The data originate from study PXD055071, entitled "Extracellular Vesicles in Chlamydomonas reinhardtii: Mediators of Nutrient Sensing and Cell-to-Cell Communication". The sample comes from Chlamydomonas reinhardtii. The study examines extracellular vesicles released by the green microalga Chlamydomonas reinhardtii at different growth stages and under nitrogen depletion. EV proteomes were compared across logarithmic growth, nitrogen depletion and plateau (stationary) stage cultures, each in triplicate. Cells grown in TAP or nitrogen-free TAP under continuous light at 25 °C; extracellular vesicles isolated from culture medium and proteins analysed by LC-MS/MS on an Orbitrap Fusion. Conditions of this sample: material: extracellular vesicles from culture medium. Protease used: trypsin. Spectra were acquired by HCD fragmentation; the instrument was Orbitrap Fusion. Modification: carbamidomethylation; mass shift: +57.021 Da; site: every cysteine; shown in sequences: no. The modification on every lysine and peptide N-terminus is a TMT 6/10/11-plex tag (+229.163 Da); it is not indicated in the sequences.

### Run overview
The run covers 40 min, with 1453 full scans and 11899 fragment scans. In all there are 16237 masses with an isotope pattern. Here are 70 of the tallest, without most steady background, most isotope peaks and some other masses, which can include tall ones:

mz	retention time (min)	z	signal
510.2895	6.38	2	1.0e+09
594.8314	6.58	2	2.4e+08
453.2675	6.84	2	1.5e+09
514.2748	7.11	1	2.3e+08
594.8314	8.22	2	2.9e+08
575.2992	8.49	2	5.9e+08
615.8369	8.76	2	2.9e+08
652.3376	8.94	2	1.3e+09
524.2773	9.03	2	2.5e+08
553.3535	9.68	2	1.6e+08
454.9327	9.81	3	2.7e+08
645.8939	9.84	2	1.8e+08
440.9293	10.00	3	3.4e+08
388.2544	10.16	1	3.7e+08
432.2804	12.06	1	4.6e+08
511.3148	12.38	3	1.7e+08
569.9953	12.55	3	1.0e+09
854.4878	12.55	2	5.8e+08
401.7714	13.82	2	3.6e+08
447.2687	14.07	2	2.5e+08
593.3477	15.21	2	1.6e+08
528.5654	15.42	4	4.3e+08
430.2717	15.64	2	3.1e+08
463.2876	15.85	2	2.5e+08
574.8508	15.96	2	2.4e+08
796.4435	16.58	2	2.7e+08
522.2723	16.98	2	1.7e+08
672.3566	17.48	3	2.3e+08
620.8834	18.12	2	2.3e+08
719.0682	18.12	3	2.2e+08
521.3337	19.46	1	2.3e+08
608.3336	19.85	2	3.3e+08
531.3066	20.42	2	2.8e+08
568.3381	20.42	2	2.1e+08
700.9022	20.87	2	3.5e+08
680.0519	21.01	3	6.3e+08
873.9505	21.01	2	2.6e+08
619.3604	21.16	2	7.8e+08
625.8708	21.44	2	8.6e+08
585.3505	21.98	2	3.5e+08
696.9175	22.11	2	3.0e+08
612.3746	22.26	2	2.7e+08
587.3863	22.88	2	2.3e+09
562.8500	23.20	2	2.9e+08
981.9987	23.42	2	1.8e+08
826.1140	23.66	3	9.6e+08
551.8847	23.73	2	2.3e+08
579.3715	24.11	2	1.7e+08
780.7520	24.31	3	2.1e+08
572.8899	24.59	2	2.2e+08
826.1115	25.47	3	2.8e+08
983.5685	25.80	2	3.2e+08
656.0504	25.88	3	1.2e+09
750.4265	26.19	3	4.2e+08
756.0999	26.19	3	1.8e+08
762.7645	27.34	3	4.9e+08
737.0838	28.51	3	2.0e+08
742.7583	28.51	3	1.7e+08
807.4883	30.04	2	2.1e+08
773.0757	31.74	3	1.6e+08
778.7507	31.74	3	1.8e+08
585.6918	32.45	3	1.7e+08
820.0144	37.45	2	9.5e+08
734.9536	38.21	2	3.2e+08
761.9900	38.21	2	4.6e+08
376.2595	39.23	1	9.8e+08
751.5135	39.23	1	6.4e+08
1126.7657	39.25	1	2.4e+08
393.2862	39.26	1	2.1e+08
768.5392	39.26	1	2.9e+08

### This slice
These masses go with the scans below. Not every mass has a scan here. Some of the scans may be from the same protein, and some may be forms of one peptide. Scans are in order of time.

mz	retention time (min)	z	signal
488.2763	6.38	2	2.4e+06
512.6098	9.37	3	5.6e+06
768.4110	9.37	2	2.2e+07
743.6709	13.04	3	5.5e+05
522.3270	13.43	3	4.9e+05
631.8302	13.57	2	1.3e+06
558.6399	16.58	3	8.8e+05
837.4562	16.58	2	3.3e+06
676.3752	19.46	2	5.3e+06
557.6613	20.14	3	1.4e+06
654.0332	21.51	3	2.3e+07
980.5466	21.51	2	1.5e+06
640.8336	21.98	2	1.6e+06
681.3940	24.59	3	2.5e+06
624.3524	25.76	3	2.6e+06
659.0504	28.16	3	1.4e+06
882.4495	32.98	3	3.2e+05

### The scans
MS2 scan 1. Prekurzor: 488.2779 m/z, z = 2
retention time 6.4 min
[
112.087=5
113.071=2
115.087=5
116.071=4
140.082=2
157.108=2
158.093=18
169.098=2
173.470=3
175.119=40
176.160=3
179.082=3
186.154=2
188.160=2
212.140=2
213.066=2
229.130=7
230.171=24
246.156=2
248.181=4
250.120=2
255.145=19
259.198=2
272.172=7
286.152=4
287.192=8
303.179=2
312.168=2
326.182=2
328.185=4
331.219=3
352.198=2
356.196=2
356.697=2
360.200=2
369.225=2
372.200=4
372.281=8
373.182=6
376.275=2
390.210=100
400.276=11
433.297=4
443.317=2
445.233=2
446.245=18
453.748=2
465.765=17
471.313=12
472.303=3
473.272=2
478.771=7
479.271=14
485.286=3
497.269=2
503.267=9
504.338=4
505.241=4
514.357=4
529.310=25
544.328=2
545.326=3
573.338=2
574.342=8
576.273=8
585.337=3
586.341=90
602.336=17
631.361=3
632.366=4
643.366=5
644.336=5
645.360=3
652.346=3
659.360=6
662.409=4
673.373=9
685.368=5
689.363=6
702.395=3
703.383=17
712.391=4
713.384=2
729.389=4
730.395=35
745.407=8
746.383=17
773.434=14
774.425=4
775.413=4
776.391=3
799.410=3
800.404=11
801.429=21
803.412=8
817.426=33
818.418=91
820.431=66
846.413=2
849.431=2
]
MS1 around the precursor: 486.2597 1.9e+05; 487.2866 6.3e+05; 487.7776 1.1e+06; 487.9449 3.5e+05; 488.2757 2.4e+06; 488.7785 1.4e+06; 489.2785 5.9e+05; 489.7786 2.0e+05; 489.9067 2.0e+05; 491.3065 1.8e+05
Call: GIADSGAR
Confidence in the match: 90%
From: CCT-theta (CHLRE_03g168450v5, A8IF08)
Identified fragments: 112.087 Imm-R-NH3; 157.108 y1-H2O; 158.093 y1-NH3; 175.119 y1; 229.130 y2-NH3; 230.171 whole tag; 246.156 y2; 259.198 a1; 286.152 y3-NH3; 287.192 b1; 303.179 y3; 372.200 y4-H2O; 372.281 a2; 373.182 y4-NH3; 390.210 y4; 400.276 b2; 443.317 a3; 471.313 b3; 479.271 precursor-H2O++; 505.241 y5; 576.273 y6; 586.341 b4; 673.373 b5; 689.363 y7; 702.395 a6; 712.391 b6-H2O; 730.395 b6; 773.434 a7; 801.429 b7

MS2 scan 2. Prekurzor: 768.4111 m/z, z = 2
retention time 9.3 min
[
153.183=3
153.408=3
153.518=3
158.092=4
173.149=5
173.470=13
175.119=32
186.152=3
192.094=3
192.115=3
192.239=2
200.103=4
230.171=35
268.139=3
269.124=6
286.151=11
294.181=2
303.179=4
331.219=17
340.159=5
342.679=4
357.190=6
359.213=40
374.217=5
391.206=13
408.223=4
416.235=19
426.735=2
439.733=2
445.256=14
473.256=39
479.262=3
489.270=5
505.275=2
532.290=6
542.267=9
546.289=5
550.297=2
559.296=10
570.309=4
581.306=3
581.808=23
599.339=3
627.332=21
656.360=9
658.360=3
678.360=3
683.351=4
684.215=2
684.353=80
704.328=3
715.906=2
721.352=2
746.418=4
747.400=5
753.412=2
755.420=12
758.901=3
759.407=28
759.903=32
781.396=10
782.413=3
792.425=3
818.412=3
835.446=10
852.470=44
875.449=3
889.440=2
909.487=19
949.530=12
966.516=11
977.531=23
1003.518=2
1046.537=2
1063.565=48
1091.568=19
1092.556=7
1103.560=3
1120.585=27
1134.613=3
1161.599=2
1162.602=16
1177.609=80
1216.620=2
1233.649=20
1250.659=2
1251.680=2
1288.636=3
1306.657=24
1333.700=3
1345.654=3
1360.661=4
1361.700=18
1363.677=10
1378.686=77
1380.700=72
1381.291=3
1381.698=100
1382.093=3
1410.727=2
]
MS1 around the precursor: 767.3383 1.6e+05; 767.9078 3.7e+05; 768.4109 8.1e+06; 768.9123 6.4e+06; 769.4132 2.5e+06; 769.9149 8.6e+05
Call: EGGPGGPPVNAAQR
Confidence in the match: 99%
From: Pherophorin domain-containing protein (CHLRE_01g047265v5, A0A2K3E7T6)
Identified fragments: 158.092 y1-NH3; 175.119 y1; 200.103 internal-AQ; 230.171 whole tag; 269.124 internal-GGPG; 286.151 y2-NH3; 294.181 internal-PPV; 303.179 y2; 331.219 a1; 357.190 y3-NH3; 359.213 b1; 374.217 y3; 408.223 internal-PPVN; 416.235 b2; 426.735 y8++; 445.256 y4; 473.256 b3; 479.262 internal-PPVNA; 505.275 internal-PGGPPV; 532.290 y11++; 542.267 y5-NH3; 550.297 internal-PPVNAA; 559.296 y5; 570.309 b4; 581.306 internal-PVNAAQ; 599.339 a5; 627.332 b5; 656.360 a6; 658.360 y6; 684.353 b6; 753.412 a7; 755.420 y7; 759.407 precursor-H2O++; 759.903 precursor-NH3++; 781.396 b7; 835.446 y8-NH3; 852.470 y8; 909.487 y9; 949.530 a9; 966.516 y10; 977.531 b9; 1046.537 y11-NH3; 1063.565 y11; 1091.568 b10; 1103.560 y12-NH3; 1120.585 y12; 1134.613 a11; 1162.602 b11; 1177.609 y13; 1216.620 b12-NH3; 1233.649 b12; 1333.700 a13; 1361.700 b13

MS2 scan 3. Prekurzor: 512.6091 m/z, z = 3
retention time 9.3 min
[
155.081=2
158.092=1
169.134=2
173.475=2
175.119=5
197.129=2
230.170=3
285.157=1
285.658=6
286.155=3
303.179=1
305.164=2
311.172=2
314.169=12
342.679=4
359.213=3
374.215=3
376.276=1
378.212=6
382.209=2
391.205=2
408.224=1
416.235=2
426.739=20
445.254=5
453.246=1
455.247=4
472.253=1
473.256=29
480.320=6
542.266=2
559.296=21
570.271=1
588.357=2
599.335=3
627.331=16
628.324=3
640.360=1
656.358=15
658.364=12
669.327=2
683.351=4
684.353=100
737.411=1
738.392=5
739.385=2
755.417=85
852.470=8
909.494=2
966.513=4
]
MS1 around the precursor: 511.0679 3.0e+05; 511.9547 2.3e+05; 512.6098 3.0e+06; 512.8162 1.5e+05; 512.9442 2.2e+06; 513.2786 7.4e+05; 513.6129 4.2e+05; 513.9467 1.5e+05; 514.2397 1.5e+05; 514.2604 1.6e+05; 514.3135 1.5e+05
Same neutral mass as scan 2, at another charge and at about the same time. Recurring here: that scan's y4, y5, y6, y7, y8, y8++, y9 and y10.
Call: EGGPGGPPVNAAQR
Confidence in the match: 99%
From: Pherophorin domain-containing protein (CHLRE_01g047265v5, A0A2K3E7T6)
Identified fragments: 155.081 internal-GP; 158.092 y1-NH3; 169.134 internal-PV-CO; 175.119 y1; 197.129 internal-PV; 230.170 whole tag; 285.157 internal-VNA; 303.179 y2; 311.172 internal-PVN; 359.213 b1; 374.215 y3; 378.212 y7++; 382.209 internal-PVNA; 408.224 internal-PPVN; 416.235 b2; 426.739 y8++; 445.254 y4; 453.246 internal-PVNAA; 455.247 y9++; 473.256 b3; 542.266 y5-NH3; 559.296 y5; 599.335 a5; 627.331 b5; 656.358 a6; 658.364 y6; 684.353 b6; 738.392 y7-NH3; 755.417 y7; 852.470 y8; 909.494 y9; 966.513 y10

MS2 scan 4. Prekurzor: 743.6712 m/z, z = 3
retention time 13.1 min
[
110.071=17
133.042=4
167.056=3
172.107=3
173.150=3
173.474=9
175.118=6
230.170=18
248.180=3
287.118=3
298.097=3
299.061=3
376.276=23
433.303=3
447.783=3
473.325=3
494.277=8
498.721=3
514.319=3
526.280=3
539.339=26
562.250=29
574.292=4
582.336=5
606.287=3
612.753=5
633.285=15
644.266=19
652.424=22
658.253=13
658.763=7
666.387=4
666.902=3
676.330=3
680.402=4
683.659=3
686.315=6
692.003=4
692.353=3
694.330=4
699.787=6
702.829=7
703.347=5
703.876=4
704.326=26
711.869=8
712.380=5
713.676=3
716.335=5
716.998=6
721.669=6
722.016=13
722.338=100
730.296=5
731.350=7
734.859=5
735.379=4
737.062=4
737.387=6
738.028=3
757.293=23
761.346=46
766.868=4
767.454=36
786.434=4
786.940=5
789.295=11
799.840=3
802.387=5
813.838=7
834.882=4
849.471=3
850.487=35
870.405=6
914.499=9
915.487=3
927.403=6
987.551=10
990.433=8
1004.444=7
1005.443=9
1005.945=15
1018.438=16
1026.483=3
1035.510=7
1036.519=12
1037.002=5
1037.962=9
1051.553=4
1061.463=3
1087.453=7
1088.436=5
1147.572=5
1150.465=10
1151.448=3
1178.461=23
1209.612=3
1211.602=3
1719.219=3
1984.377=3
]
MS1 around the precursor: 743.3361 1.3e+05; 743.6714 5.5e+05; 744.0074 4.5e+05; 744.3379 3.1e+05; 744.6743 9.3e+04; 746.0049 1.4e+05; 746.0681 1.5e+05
Call: GCDAAGPCCHM(ox)DLYK
Confidence in the match: 99%
From: Pherophorin domain-containing protein (CHLRE_01g047265v5, A0A2K3E7T6)
Identified fragments: 110.071 Imm-H; 133.042 Imm-C(cam); 230.170 whole tag; 376.276 y1; 494.277 y6-CH4SO++; 526.280 y6++; 539.339 y2; 562.250 b3; 574.292 y7-CH4SO++; 606.287 y7++; 633.285 b4; 652.424 y3; 658.253 b10++; 676.330 a5; 686.315 y8++; 704.326 b5; 722.338 precursor-CH4SO+++; 761.346 b6; 767.454 y4; 789.295 b12++; 850.487 y5-CH4SO; 914.499 y5; 987.551 y6-CH4SO; 990.433 a8; 1018.438 b8; 1051.553 y6; 1147.572 y7-CH4SO; 1150.465 a9; 1178.461 b9

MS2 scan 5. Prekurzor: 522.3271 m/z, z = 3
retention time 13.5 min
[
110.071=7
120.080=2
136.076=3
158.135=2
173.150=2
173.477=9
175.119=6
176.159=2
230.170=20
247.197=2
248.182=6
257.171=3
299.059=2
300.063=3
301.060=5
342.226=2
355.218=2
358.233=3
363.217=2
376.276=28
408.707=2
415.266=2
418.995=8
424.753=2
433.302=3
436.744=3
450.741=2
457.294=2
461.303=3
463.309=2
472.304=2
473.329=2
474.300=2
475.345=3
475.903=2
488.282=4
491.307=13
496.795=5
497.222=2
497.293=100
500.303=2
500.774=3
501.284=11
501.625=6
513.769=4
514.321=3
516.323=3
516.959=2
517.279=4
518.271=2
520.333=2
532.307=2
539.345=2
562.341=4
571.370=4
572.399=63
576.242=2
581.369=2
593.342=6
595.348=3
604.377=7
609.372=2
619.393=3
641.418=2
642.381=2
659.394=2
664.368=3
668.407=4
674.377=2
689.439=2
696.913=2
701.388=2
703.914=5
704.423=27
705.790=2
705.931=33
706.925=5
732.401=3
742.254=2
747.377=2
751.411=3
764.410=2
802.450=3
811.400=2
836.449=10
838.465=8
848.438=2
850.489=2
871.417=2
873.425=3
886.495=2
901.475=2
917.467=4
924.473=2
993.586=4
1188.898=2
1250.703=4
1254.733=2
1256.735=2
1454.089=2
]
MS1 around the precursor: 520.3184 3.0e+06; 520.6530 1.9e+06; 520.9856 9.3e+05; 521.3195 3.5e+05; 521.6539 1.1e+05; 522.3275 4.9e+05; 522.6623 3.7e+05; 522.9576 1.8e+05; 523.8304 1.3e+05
Call: QKYDPVK
Confidence in the match: 90%
From: Mr19,000 outer arm dynein light chain (CHLRE_12g527750v5, O04355)
Identified fragments: 136.076 Imm-Y; 230.170 whole tag; 358.233 b1; 376.276 y1; 475.345 y2; 497.293 b4++; 516.323 precursor-H2O+++; 572.399 y3; 595.348 b6++; 604.377 y6++; 850.489 y5; 993.586 b4

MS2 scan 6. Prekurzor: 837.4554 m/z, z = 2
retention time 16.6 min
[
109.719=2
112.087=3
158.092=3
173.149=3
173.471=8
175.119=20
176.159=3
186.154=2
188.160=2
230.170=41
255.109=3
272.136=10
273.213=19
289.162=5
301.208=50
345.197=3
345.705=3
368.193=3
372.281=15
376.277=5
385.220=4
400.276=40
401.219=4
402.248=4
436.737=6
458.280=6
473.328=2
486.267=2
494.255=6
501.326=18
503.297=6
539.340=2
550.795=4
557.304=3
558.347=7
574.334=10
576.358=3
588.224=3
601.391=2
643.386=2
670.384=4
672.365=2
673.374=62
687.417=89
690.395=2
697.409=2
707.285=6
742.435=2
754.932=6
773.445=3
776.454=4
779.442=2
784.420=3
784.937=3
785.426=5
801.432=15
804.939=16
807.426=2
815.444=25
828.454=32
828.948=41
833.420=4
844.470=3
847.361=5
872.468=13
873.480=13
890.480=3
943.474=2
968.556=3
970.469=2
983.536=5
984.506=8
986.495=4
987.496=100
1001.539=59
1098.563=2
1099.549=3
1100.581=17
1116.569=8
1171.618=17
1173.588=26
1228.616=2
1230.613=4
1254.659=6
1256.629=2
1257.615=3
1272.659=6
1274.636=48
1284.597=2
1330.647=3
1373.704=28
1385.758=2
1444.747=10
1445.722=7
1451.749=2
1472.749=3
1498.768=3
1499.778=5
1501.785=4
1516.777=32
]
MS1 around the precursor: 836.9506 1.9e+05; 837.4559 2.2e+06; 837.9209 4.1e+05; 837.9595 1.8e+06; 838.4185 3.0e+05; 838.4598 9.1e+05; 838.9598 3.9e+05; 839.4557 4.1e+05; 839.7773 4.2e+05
Call: AVTGDQADIATLNR
Confidence in the match: 99%
From: Uncharacterized protein (CHLRE_09g386743v5, A0A2K3DCG7)
Identified fragments: 112.087 Imm-R-NH3; 158.092 y1-NH3; 175.119 y1; 230.170 whole tag; 272.136 y2-NH3; 273.213 a1; 289.162 y2; 301.208 b1; 372.281 a2; 385.220 y3-NH3; 400.276 b2; 402.248 y3; 473.328 a3; 486.267 y4-NH3; 501.326 b3; 503.297 y4; 557.304 y5-NH3; 558.347 b4; 574.334 y5; 670.384 y6-NH3; 673.374 b5; 687.417 y6; 801.432 b6; 828.454 precursor-H2O++; 828.948 precursor-NH3++; 844.470 a7; 872.468 b7; 873.480 y8; 970.469 b8-NH3; 983.536 y9-H2O; 984.506 y9-NH3; 987.496 b8; 1001.539 y9; 1098.563 y10-H2O; 1099.549 y10-NH3; 1100.581 b9; 1116.569 y10; 1171.618 b10; 1173.588 y11; 1254.659 b11-H2O; 1256.629 y12-H2O; 1257.615 y12-NH3; 1272.659 b11; 1274.636 y12; 1373.704 y13; 1385.758 b12

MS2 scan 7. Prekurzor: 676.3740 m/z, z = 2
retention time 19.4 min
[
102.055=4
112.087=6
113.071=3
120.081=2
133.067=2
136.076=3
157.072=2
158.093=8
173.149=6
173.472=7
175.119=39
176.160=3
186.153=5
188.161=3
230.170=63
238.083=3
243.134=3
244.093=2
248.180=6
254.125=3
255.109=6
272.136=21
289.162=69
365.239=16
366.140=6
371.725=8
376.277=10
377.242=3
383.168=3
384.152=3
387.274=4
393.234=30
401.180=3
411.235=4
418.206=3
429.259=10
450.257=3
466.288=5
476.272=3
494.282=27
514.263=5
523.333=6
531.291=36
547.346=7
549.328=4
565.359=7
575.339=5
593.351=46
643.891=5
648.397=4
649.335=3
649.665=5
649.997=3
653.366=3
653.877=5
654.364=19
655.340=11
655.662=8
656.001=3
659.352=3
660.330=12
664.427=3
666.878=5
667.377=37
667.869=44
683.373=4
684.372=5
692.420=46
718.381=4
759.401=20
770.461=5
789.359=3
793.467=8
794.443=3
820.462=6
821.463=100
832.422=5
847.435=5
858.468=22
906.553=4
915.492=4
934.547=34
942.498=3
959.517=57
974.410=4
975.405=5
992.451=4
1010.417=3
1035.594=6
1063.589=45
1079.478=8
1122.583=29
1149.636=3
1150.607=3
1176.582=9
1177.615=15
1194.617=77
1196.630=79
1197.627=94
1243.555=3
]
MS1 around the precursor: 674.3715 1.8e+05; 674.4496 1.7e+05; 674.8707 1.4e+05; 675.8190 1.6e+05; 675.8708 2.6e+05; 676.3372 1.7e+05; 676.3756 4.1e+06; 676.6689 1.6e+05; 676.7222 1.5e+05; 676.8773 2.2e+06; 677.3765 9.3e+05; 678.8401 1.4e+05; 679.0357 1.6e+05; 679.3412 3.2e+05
Call: YTVVELENR
Confidence in the match: 99%
From: Uncharacterized protein (CHLRE_12g550400v5, A8IYH1)
Identified fragments: 102.055 Imm-E; 112.087 Imm-R-NH3; 136.076 Imm-Y; 158.093 y1-NH3; 175.119 y1; 230.170 whole tag; 243.134 internal-EL; 244.093 internal-EN; 272.136 y2-NH3; 289.162 y2; 365.239 a1; 393.234 b1; 401.180 y3-NH3; 418.206 y3; 466.288 a2; 476.272 b2-H2O; 494.282 b2; 514.263 y4-NH3; 531.291 y4; 565.359 a3; 575.339 b3-H2O; 593.351 b3; 660.330 y5; 664.427 a4; 667.377 precursor-H2O++; 667.869 precursor-NH3++; 692.420 b4; 759.401 y6; 793.467 a5; 821.463 b5; 858.468 y7; 906.553 a6; 934.547 b6; 942.498 y8-NH3; 959.517 y8; 1035.594 a7; 1063.589 b7

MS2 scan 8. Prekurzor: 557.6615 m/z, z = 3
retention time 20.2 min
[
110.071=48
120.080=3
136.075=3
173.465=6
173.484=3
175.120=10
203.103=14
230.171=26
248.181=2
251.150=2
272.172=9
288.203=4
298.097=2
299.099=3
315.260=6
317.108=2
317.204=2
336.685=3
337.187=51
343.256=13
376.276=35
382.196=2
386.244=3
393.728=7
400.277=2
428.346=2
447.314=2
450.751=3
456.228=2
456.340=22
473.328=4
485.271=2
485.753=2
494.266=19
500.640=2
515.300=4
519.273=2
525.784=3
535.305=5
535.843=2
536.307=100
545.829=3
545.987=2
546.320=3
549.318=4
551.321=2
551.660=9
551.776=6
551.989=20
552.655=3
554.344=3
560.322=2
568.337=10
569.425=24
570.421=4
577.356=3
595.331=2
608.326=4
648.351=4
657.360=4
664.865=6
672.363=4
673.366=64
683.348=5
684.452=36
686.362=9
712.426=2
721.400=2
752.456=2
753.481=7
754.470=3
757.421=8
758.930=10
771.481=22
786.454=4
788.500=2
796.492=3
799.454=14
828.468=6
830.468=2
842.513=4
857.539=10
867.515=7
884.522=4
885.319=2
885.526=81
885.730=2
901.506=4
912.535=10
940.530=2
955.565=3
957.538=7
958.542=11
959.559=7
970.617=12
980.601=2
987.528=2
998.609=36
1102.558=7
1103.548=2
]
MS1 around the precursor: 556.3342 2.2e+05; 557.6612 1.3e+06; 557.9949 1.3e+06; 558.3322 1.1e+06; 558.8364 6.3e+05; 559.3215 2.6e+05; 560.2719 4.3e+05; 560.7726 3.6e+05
Call: IIIN(deam)SNIHCK
Confidence in the match: 99%
From: Pherophorin domain-containing protein (CHLRE_01g047265v5, A0A2K3E7T6)
Identified fragments: 110.071 Imm-H; 230.171 whole tag; 251.150 internal-IH; 298.097 internal-HC; 299.099 internal-N(deam)SN-H2O; 315.260 a1; 317.108 internal-N(deam)SN; 337.187 y3++; 343.256 b1; 376.276 y1; 393.728 y4++; 428.346 a2; 450.751 y5++; 456.340 b2; 485.753 y6-NH3++; 494.266 y6++; 536.307 y2; 551.660 precursor-H2O+++; 551.776 y7++; 551.989 precursor-NH3+++; 568.337 b8++; 569.425 b3; 608.326 y8++; 648.351 b9++; 664.865 y9++; 673.366 y3; 684.452 b4; 753.481 b5-H2O; 771.481 b5; 786.454 y4; 867.515 b6-H2O; 885.526 b6; 970.617 a7; 980.601 b7-H2O; 987.528 y6; 998.609 b7; 1102.558 y7

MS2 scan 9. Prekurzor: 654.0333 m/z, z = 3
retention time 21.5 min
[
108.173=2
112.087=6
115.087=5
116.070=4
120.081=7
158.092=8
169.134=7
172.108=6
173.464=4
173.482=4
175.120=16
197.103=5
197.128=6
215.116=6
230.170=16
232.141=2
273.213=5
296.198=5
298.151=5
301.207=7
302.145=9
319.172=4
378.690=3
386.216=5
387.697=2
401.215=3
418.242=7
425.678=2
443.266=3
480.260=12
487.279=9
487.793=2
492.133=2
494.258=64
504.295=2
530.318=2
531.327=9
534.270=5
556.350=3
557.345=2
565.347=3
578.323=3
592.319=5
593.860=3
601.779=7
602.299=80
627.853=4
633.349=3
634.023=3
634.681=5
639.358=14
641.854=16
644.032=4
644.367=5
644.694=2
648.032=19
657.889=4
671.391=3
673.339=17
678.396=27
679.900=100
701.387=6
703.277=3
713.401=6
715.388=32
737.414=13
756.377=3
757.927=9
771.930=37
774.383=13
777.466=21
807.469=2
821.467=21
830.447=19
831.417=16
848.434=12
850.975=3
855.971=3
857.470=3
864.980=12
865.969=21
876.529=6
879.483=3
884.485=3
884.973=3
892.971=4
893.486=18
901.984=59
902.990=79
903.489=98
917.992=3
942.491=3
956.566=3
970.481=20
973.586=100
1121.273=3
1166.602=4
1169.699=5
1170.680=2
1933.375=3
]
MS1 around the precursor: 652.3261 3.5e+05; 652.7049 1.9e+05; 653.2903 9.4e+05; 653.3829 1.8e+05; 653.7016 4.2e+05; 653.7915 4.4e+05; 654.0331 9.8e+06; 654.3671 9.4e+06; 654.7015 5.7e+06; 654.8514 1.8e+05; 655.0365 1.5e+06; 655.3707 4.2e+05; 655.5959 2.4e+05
Call: AGEDATGRPVVFIVSGR
Confidence in the match: 99%
From: Pherophorin domain-containing protein (CHLRE_01g047265v5, A0A2K3E7T6)
Identified fragments: 112.087 Imm-R-NH3; 120.081 Imm-F; 158.092 y1-NH3; 169.134 internal-PV-CO; 175.120 y1; 197.128 internal-PV; 215.116 y2-NH3; 230.170 whole tag; 232.141 y2; 273.213 a1; 296.198 internal-PVV; 301.207 b1; 302.145 y3-NH3; 319.172 y3; 386.216 internal-ATGR; 401.215 y4-NH3; 418.242 y4; 443.266 internal-PVVF; 494.258 b8++; 531.327 y5; 534.270 b9-NH3++; 556.350 internal-PVVFI; 565.347 y10++; 592.319 b10++; 593.860 y11++; 602.299 b4; 641.854 b11++; 648.032 precursor-H2O+++; 671.391 y13-NH3++; 673.339 b5; 678.396 y6; 679.900 y13++; 715.388 b12++; 737.414 y14++; 756.377 b6-H2O; 771.930 b13++; 774.383 b6; 777.466 y7; 821.467 b14++; 830.447 y16++; 855.971 b15-H2O++; 864.980 b15++; 876.529 y8; 884.485 b16-H2O++; 884.973 b16-NH3++; 893.486 b16++; 956.566 y9-NH3; 970.481 b8-NH3; 973.586 y9; 1166.602 b10-NH3

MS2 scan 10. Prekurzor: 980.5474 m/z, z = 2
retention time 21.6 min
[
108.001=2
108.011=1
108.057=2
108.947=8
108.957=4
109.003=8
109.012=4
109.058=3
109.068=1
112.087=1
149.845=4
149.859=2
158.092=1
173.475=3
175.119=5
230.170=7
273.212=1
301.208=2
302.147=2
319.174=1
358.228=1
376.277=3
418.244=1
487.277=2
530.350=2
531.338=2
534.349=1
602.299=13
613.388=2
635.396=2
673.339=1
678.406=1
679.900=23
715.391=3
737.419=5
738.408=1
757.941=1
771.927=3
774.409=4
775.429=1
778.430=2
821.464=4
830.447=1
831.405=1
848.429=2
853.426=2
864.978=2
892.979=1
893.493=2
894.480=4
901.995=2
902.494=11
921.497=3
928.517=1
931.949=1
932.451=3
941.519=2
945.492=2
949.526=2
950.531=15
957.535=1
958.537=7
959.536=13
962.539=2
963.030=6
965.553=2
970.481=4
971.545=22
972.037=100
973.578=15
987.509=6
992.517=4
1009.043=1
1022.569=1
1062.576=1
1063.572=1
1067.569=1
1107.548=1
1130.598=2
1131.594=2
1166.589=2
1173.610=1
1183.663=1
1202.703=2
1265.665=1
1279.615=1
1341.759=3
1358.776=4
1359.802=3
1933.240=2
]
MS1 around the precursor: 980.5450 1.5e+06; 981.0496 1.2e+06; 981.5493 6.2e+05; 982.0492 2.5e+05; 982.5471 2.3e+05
Same neutral mass as scan 9, at another charge and at about the same time. Recurring here: that scan's y1, y3, y4, y6, y9, y13++, y14++ and y16++.
Call: AGEDATGRPVVFIVSGR
Confidence in the match: 99%
From: Pherophorin domain-containing protein (CHLRE_01g047265v5, A0A2K3E7T6)
Identified fragments: 112.087 Imm-R-NH3; 158.092 y1-NH3; 175.119 y1; 230.170 whole tag; 273.212 a1; 301.208 b1; 302.147 y3-NH3; 319.174 y3; 358.228 b2; 418.244 y4; 487.277 b3; 602.299 b4; 673.339 b5; 678.406 y6; 679.900 y13++; 715.391 b12++; 737.419 y14++; 771.927 b13++; 821.464 b14++; 830.447 y16++; 831.405 b7; 864.978 b15++; 893.493 b16++; 970.481 b8-NH3; 971.545 precursor-H2O++; 972.037 precursor-NH3++; 973.578 y9; 987.509 b8; 1166.589 b10-NH3; 1265.665 b11-NH3; 1341.759 y13-NH3; 1358.776 y13

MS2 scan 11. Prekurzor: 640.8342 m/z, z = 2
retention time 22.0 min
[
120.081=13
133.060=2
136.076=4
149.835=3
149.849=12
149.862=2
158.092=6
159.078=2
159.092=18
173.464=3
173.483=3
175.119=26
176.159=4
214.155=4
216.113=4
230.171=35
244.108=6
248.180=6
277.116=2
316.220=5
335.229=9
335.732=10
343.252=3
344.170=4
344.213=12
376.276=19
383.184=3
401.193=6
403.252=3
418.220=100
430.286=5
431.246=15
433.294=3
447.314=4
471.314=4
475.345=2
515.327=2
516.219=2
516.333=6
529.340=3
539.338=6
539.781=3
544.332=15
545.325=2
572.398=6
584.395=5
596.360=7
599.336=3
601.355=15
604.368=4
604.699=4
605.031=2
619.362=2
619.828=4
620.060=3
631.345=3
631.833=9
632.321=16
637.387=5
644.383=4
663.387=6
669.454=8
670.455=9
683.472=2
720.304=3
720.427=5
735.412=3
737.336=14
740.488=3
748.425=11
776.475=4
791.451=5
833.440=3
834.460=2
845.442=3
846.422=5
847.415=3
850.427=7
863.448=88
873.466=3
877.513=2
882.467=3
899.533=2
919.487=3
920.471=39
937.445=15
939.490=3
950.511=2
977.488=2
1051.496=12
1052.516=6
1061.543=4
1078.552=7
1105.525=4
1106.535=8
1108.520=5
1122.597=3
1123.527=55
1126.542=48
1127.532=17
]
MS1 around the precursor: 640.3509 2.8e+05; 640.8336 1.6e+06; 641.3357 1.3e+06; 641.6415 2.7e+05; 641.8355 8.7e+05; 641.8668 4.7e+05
Call: NSIGFDGWR
Confidence in the match: 99%
From: Alpha-amylase (CHLRE_08g362450v5, A0A2K3DGK5)
Identified fragments: 120.081 Imm-F; 158.092 y1-NH3; 159.092 Imm-W; 175.119 y1; 216.113 internal-GW-CO; 230.171 whole tag; 244.108 internal-GW; 316.220 a1; 344.170 y2-NH3; 344.213 b1; 401.193 y3-NH3; 403.252 a2; 418.220 y3; 431.246 b2; 516.219 y4-NH3; 516.333 a3; 544.332 b3; 601.355 b4; 631.833 precursor-H2O++; 632.321 precursor-NH3++; 720.304 y6-NH3; 720.427 a5; 737.336 y6; 748.425 b5; 845.442 b6-H2O; 846.422 b6-NH3; 850.427 y7; 863.448 b6; 920.471 b7; 937.445 y8; 1078.552 a8; 1106.535 b8

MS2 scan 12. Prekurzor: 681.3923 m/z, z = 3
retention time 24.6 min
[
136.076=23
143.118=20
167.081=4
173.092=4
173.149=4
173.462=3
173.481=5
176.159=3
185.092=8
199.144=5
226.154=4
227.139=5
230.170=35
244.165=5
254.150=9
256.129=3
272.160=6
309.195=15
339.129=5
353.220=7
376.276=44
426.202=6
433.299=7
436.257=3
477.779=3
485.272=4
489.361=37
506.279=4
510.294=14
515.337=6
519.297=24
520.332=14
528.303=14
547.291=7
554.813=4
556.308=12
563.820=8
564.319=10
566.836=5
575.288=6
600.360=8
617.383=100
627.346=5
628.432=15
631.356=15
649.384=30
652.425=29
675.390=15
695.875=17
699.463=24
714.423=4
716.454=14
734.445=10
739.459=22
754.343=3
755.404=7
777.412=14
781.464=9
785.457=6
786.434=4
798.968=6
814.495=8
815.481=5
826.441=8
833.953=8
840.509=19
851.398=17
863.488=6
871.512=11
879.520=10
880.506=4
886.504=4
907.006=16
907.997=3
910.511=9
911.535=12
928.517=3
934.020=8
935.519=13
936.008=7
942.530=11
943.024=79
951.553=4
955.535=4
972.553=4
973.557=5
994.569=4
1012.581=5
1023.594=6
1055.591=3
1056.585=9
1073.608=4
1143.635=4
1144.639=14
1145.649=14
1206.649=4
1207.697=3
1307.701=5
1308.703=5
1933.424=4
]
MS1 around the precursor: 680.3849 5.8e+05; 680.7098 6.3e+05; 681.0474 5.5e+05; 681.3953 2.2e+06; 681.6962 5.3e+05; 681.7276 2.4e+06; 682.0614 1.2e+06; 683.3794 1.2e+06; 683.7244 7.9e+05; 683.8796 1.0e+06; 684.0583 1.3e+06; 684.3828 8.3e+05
Call: SEESKLEEYIK
Confidence in the match: 99%
From: CCT-theta (CHLRE_03g168450v5, A8IF08)
Identified fragments: 136.076 Imm-Y; 230.170 whole tag; 376.276 y1; 489.361 y2; 510.294 b5++; 547.291 a3; 566.836 b6++; 575.288 b3; 631.356 b7++; 652.425 y3; 675.390 precursor-H2O+++; 695.875 b8++; 734.445 y8++; 777.412 b9++; 781.464 y4; 798.968 y9++; 833.953 b10++; 863.488 y10++; 910.511 y5; 1023.594 y6

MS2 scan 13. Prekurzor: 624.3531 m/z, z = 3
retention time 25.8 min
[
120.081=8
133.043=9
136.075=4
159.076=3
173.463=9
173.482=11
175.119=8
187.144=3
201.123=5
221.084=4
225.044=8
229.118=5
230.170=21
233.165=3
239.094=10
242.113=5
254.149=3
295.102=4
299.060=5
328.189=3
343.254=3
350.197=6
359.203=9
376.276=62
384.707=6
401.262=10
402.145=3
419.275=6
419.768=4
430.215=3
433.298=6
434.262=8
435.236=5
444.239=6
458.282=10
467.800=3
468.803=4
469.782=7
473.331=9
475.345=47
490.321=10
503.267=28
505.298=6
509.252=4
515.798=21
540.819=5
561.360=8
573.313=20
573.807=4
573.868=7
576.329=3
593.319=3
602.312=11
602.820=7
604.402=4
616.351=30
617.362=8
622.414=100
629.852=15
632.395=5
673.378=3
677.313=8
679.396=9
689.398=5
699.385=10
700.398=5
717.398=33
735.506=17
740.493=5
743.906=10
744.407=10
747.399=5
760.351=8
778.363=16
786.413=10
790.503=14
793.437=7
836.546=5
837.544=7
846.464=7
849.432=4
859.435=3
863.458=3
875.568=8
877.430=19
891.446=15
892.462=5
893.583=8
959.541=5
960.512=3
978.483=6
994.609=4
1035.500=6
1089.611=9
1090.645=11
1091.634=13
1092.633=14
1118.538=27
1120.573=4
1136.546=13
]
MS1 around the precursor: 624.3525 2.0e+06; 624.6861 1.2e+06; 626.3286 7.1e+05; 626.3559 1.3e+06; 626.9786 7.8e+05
Call: SADITCTGTIFVK
Confidence in the match: 99%
From: Hydroxyproline-rich glycoprotein (CHLRE_02g089450v5, A0A2K3E152)
Identified fragments: 120.081 Imm-F; 133.043 Imm-C(cam); 159.076 internal-TG; 201.123 internal-DI-CO; 229.118 internal-DI; 230.170 whole tag; 376.276 y1; 475.345 y2; 503.267 b3; 604.402 y3-H2O; 616.351 b4; 622.414 y3; 699.385 b5-H2O; 717.398 b5; 836.546 y5; 849.432 a6; 877.430 b6; 978.483 b7; 994.609 y7; 1035.500 b8; 1118.538 b9-H2O; 1136.546 b9

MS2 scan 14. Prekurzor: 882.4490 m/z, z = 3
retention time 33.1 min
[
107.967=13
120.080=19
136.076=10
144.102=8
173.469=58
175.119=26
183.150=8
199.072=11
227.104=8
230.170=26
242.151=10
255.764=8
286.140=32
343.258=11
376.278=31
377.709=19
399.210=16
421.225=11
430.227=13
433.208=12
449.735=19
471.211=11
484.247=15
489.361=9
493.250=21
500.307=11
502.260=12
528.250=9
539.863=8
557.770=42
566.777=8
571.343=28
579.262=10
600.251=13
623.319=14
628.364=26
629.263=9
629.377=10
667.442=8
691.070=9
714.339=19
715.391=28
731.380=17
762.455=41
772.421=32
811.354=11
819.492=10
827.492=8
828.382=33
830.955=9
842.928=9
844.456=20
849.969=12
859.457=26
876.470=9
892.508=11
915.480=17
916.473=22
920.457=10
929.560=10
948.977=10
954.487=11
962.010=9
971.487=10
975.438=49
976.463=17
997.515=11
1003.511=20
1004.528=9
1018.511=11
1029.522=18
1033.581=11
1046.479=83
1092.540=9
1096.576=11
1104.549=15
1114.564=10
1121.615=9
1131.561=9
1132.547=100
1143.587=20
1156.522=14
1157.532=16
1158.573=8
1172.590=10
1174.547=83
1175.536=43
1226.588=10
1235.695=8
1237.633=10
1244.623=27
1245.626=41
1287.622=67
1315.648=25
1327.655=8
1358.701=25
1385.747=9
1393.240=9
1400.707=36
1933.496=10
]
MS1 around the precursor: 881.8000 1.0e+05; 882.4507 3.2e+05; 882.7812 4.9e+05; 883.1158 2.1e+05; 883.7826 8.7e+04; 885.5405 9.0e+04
Call: AAAGAGSGSGSEILLQAFNWESHR
Confidence in the match: 99%
From: Alpha-amylase (CHLRE_08g362450v5, A0A2K3DGK5)
Identified fragments: 120.080 Imm-F; 175.119 y1; 230.170 whole tag; 242.151 internal-LQ; 399.210 y3; 500.307 b4; 528.250 y4; 571.343 b5; 579.262 y9-NH3++; 628.364 b6; 714.339 y5; 715.391 b7; 772.421 b8; 811.354 y6-NH3; 828.382 y6; 859.457 b9; 916.473 b10; 975.438 y7; 1003.511 b11; 1046.479 y8; 1104.549 a12; 1132.547 b12; 1156.522 y9-H2O; 1157.532 y9-NH3; 1174.547 y9; 1245.626 b13; 1287.622 y10; 1358.701 b14; 1400.707 y11

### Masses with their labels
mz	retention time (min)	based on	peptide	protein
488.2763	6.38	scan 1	GIADSGAR	CCT-theta (A8IF08)
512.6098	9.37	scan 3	EGGPGGPPVNAAQR	Pherophorin domain-containing protein (A0A2K3E7T6)
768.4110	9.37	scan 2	EGGPGGPPVNAAQR	Pherophorin domain-containing protein (A0A2K3E7T6)
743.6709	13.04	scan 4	GCDAAGPCCHM(ox)DLYK	Pherophorin domain-containing protein (A0A2K3E7T6)
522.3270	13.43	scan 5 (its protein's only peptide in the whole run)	QKYDPVK	Mr19,000 outer arm dynein light chain (O04355) (rests on one peptide)
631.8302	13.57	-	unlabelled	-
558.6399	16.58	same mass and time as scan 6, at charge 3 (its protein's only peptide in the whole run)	AVTGDQADIATLNR	Uncharacterized protein (A0A2K3DCG7) (rests on one peptide)
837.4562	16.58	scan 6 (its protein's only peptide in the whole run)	AVTGDQADIATLNR	Uncharacterized protein (A0A2K3DCG7) (rests on one peptide)
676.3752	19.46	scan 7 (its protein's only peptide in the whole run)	YTVVELENR	Uncharacterized protein (A8IYH1) (rests on one peptide)
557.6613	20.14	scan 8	IIIN(deam)SNIHCK	Pherophorin domain-containing protein (A0A2K3E7T6)
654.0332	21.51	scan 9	AGEDATGRPVVFIVSGR	Pherophorin domain-containing protein (A0A2K3E7T6)
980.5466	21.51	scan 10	AGEDATGRPVVFIVSGR	Pherophorin domain-containing protein (A0A2K3E7T6)
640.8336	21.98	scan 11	NSIGFDGWR	Alpha-amylase (A0A2K3DGK5)
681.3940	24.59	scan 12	SEESKLEEYIK	CCT-theta (A8IF08)
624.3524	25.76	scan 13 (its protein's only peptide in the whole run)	SADITCTGTIFVK	Hydroxyproline-rich glycoprotein (A0A2K3E152) (rests on one peptide)
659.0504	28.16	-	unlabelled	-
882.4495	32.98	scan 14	AAAGAGSGSGSEILLQAFNWESHR	Alpha-amylase (A0A2K3DGK5)

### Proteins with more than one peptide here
- Scans 1 and 12: 2 peptides of CCT-theta (CHLRE_03g168450v5, A8IF08). These scans cover residues 272-290 of its 544 residues.
- Scans 2, 3, 4, 8, 9 and 10: 4 peptides of Pherophorin domain-containing protein (CHLRE_01g047265v5, A0A2K3E7T6). These scans cover residues 421-437, 460-473 and 1126-1150 of its 1294 residues.
- Scans 11 and 14: 2 peptides of Alpha-amylase (CHLRE_08g362450v5, A0A2K3DGK5). These scans cover residues 296-319 and 466-474 of its 706 residues.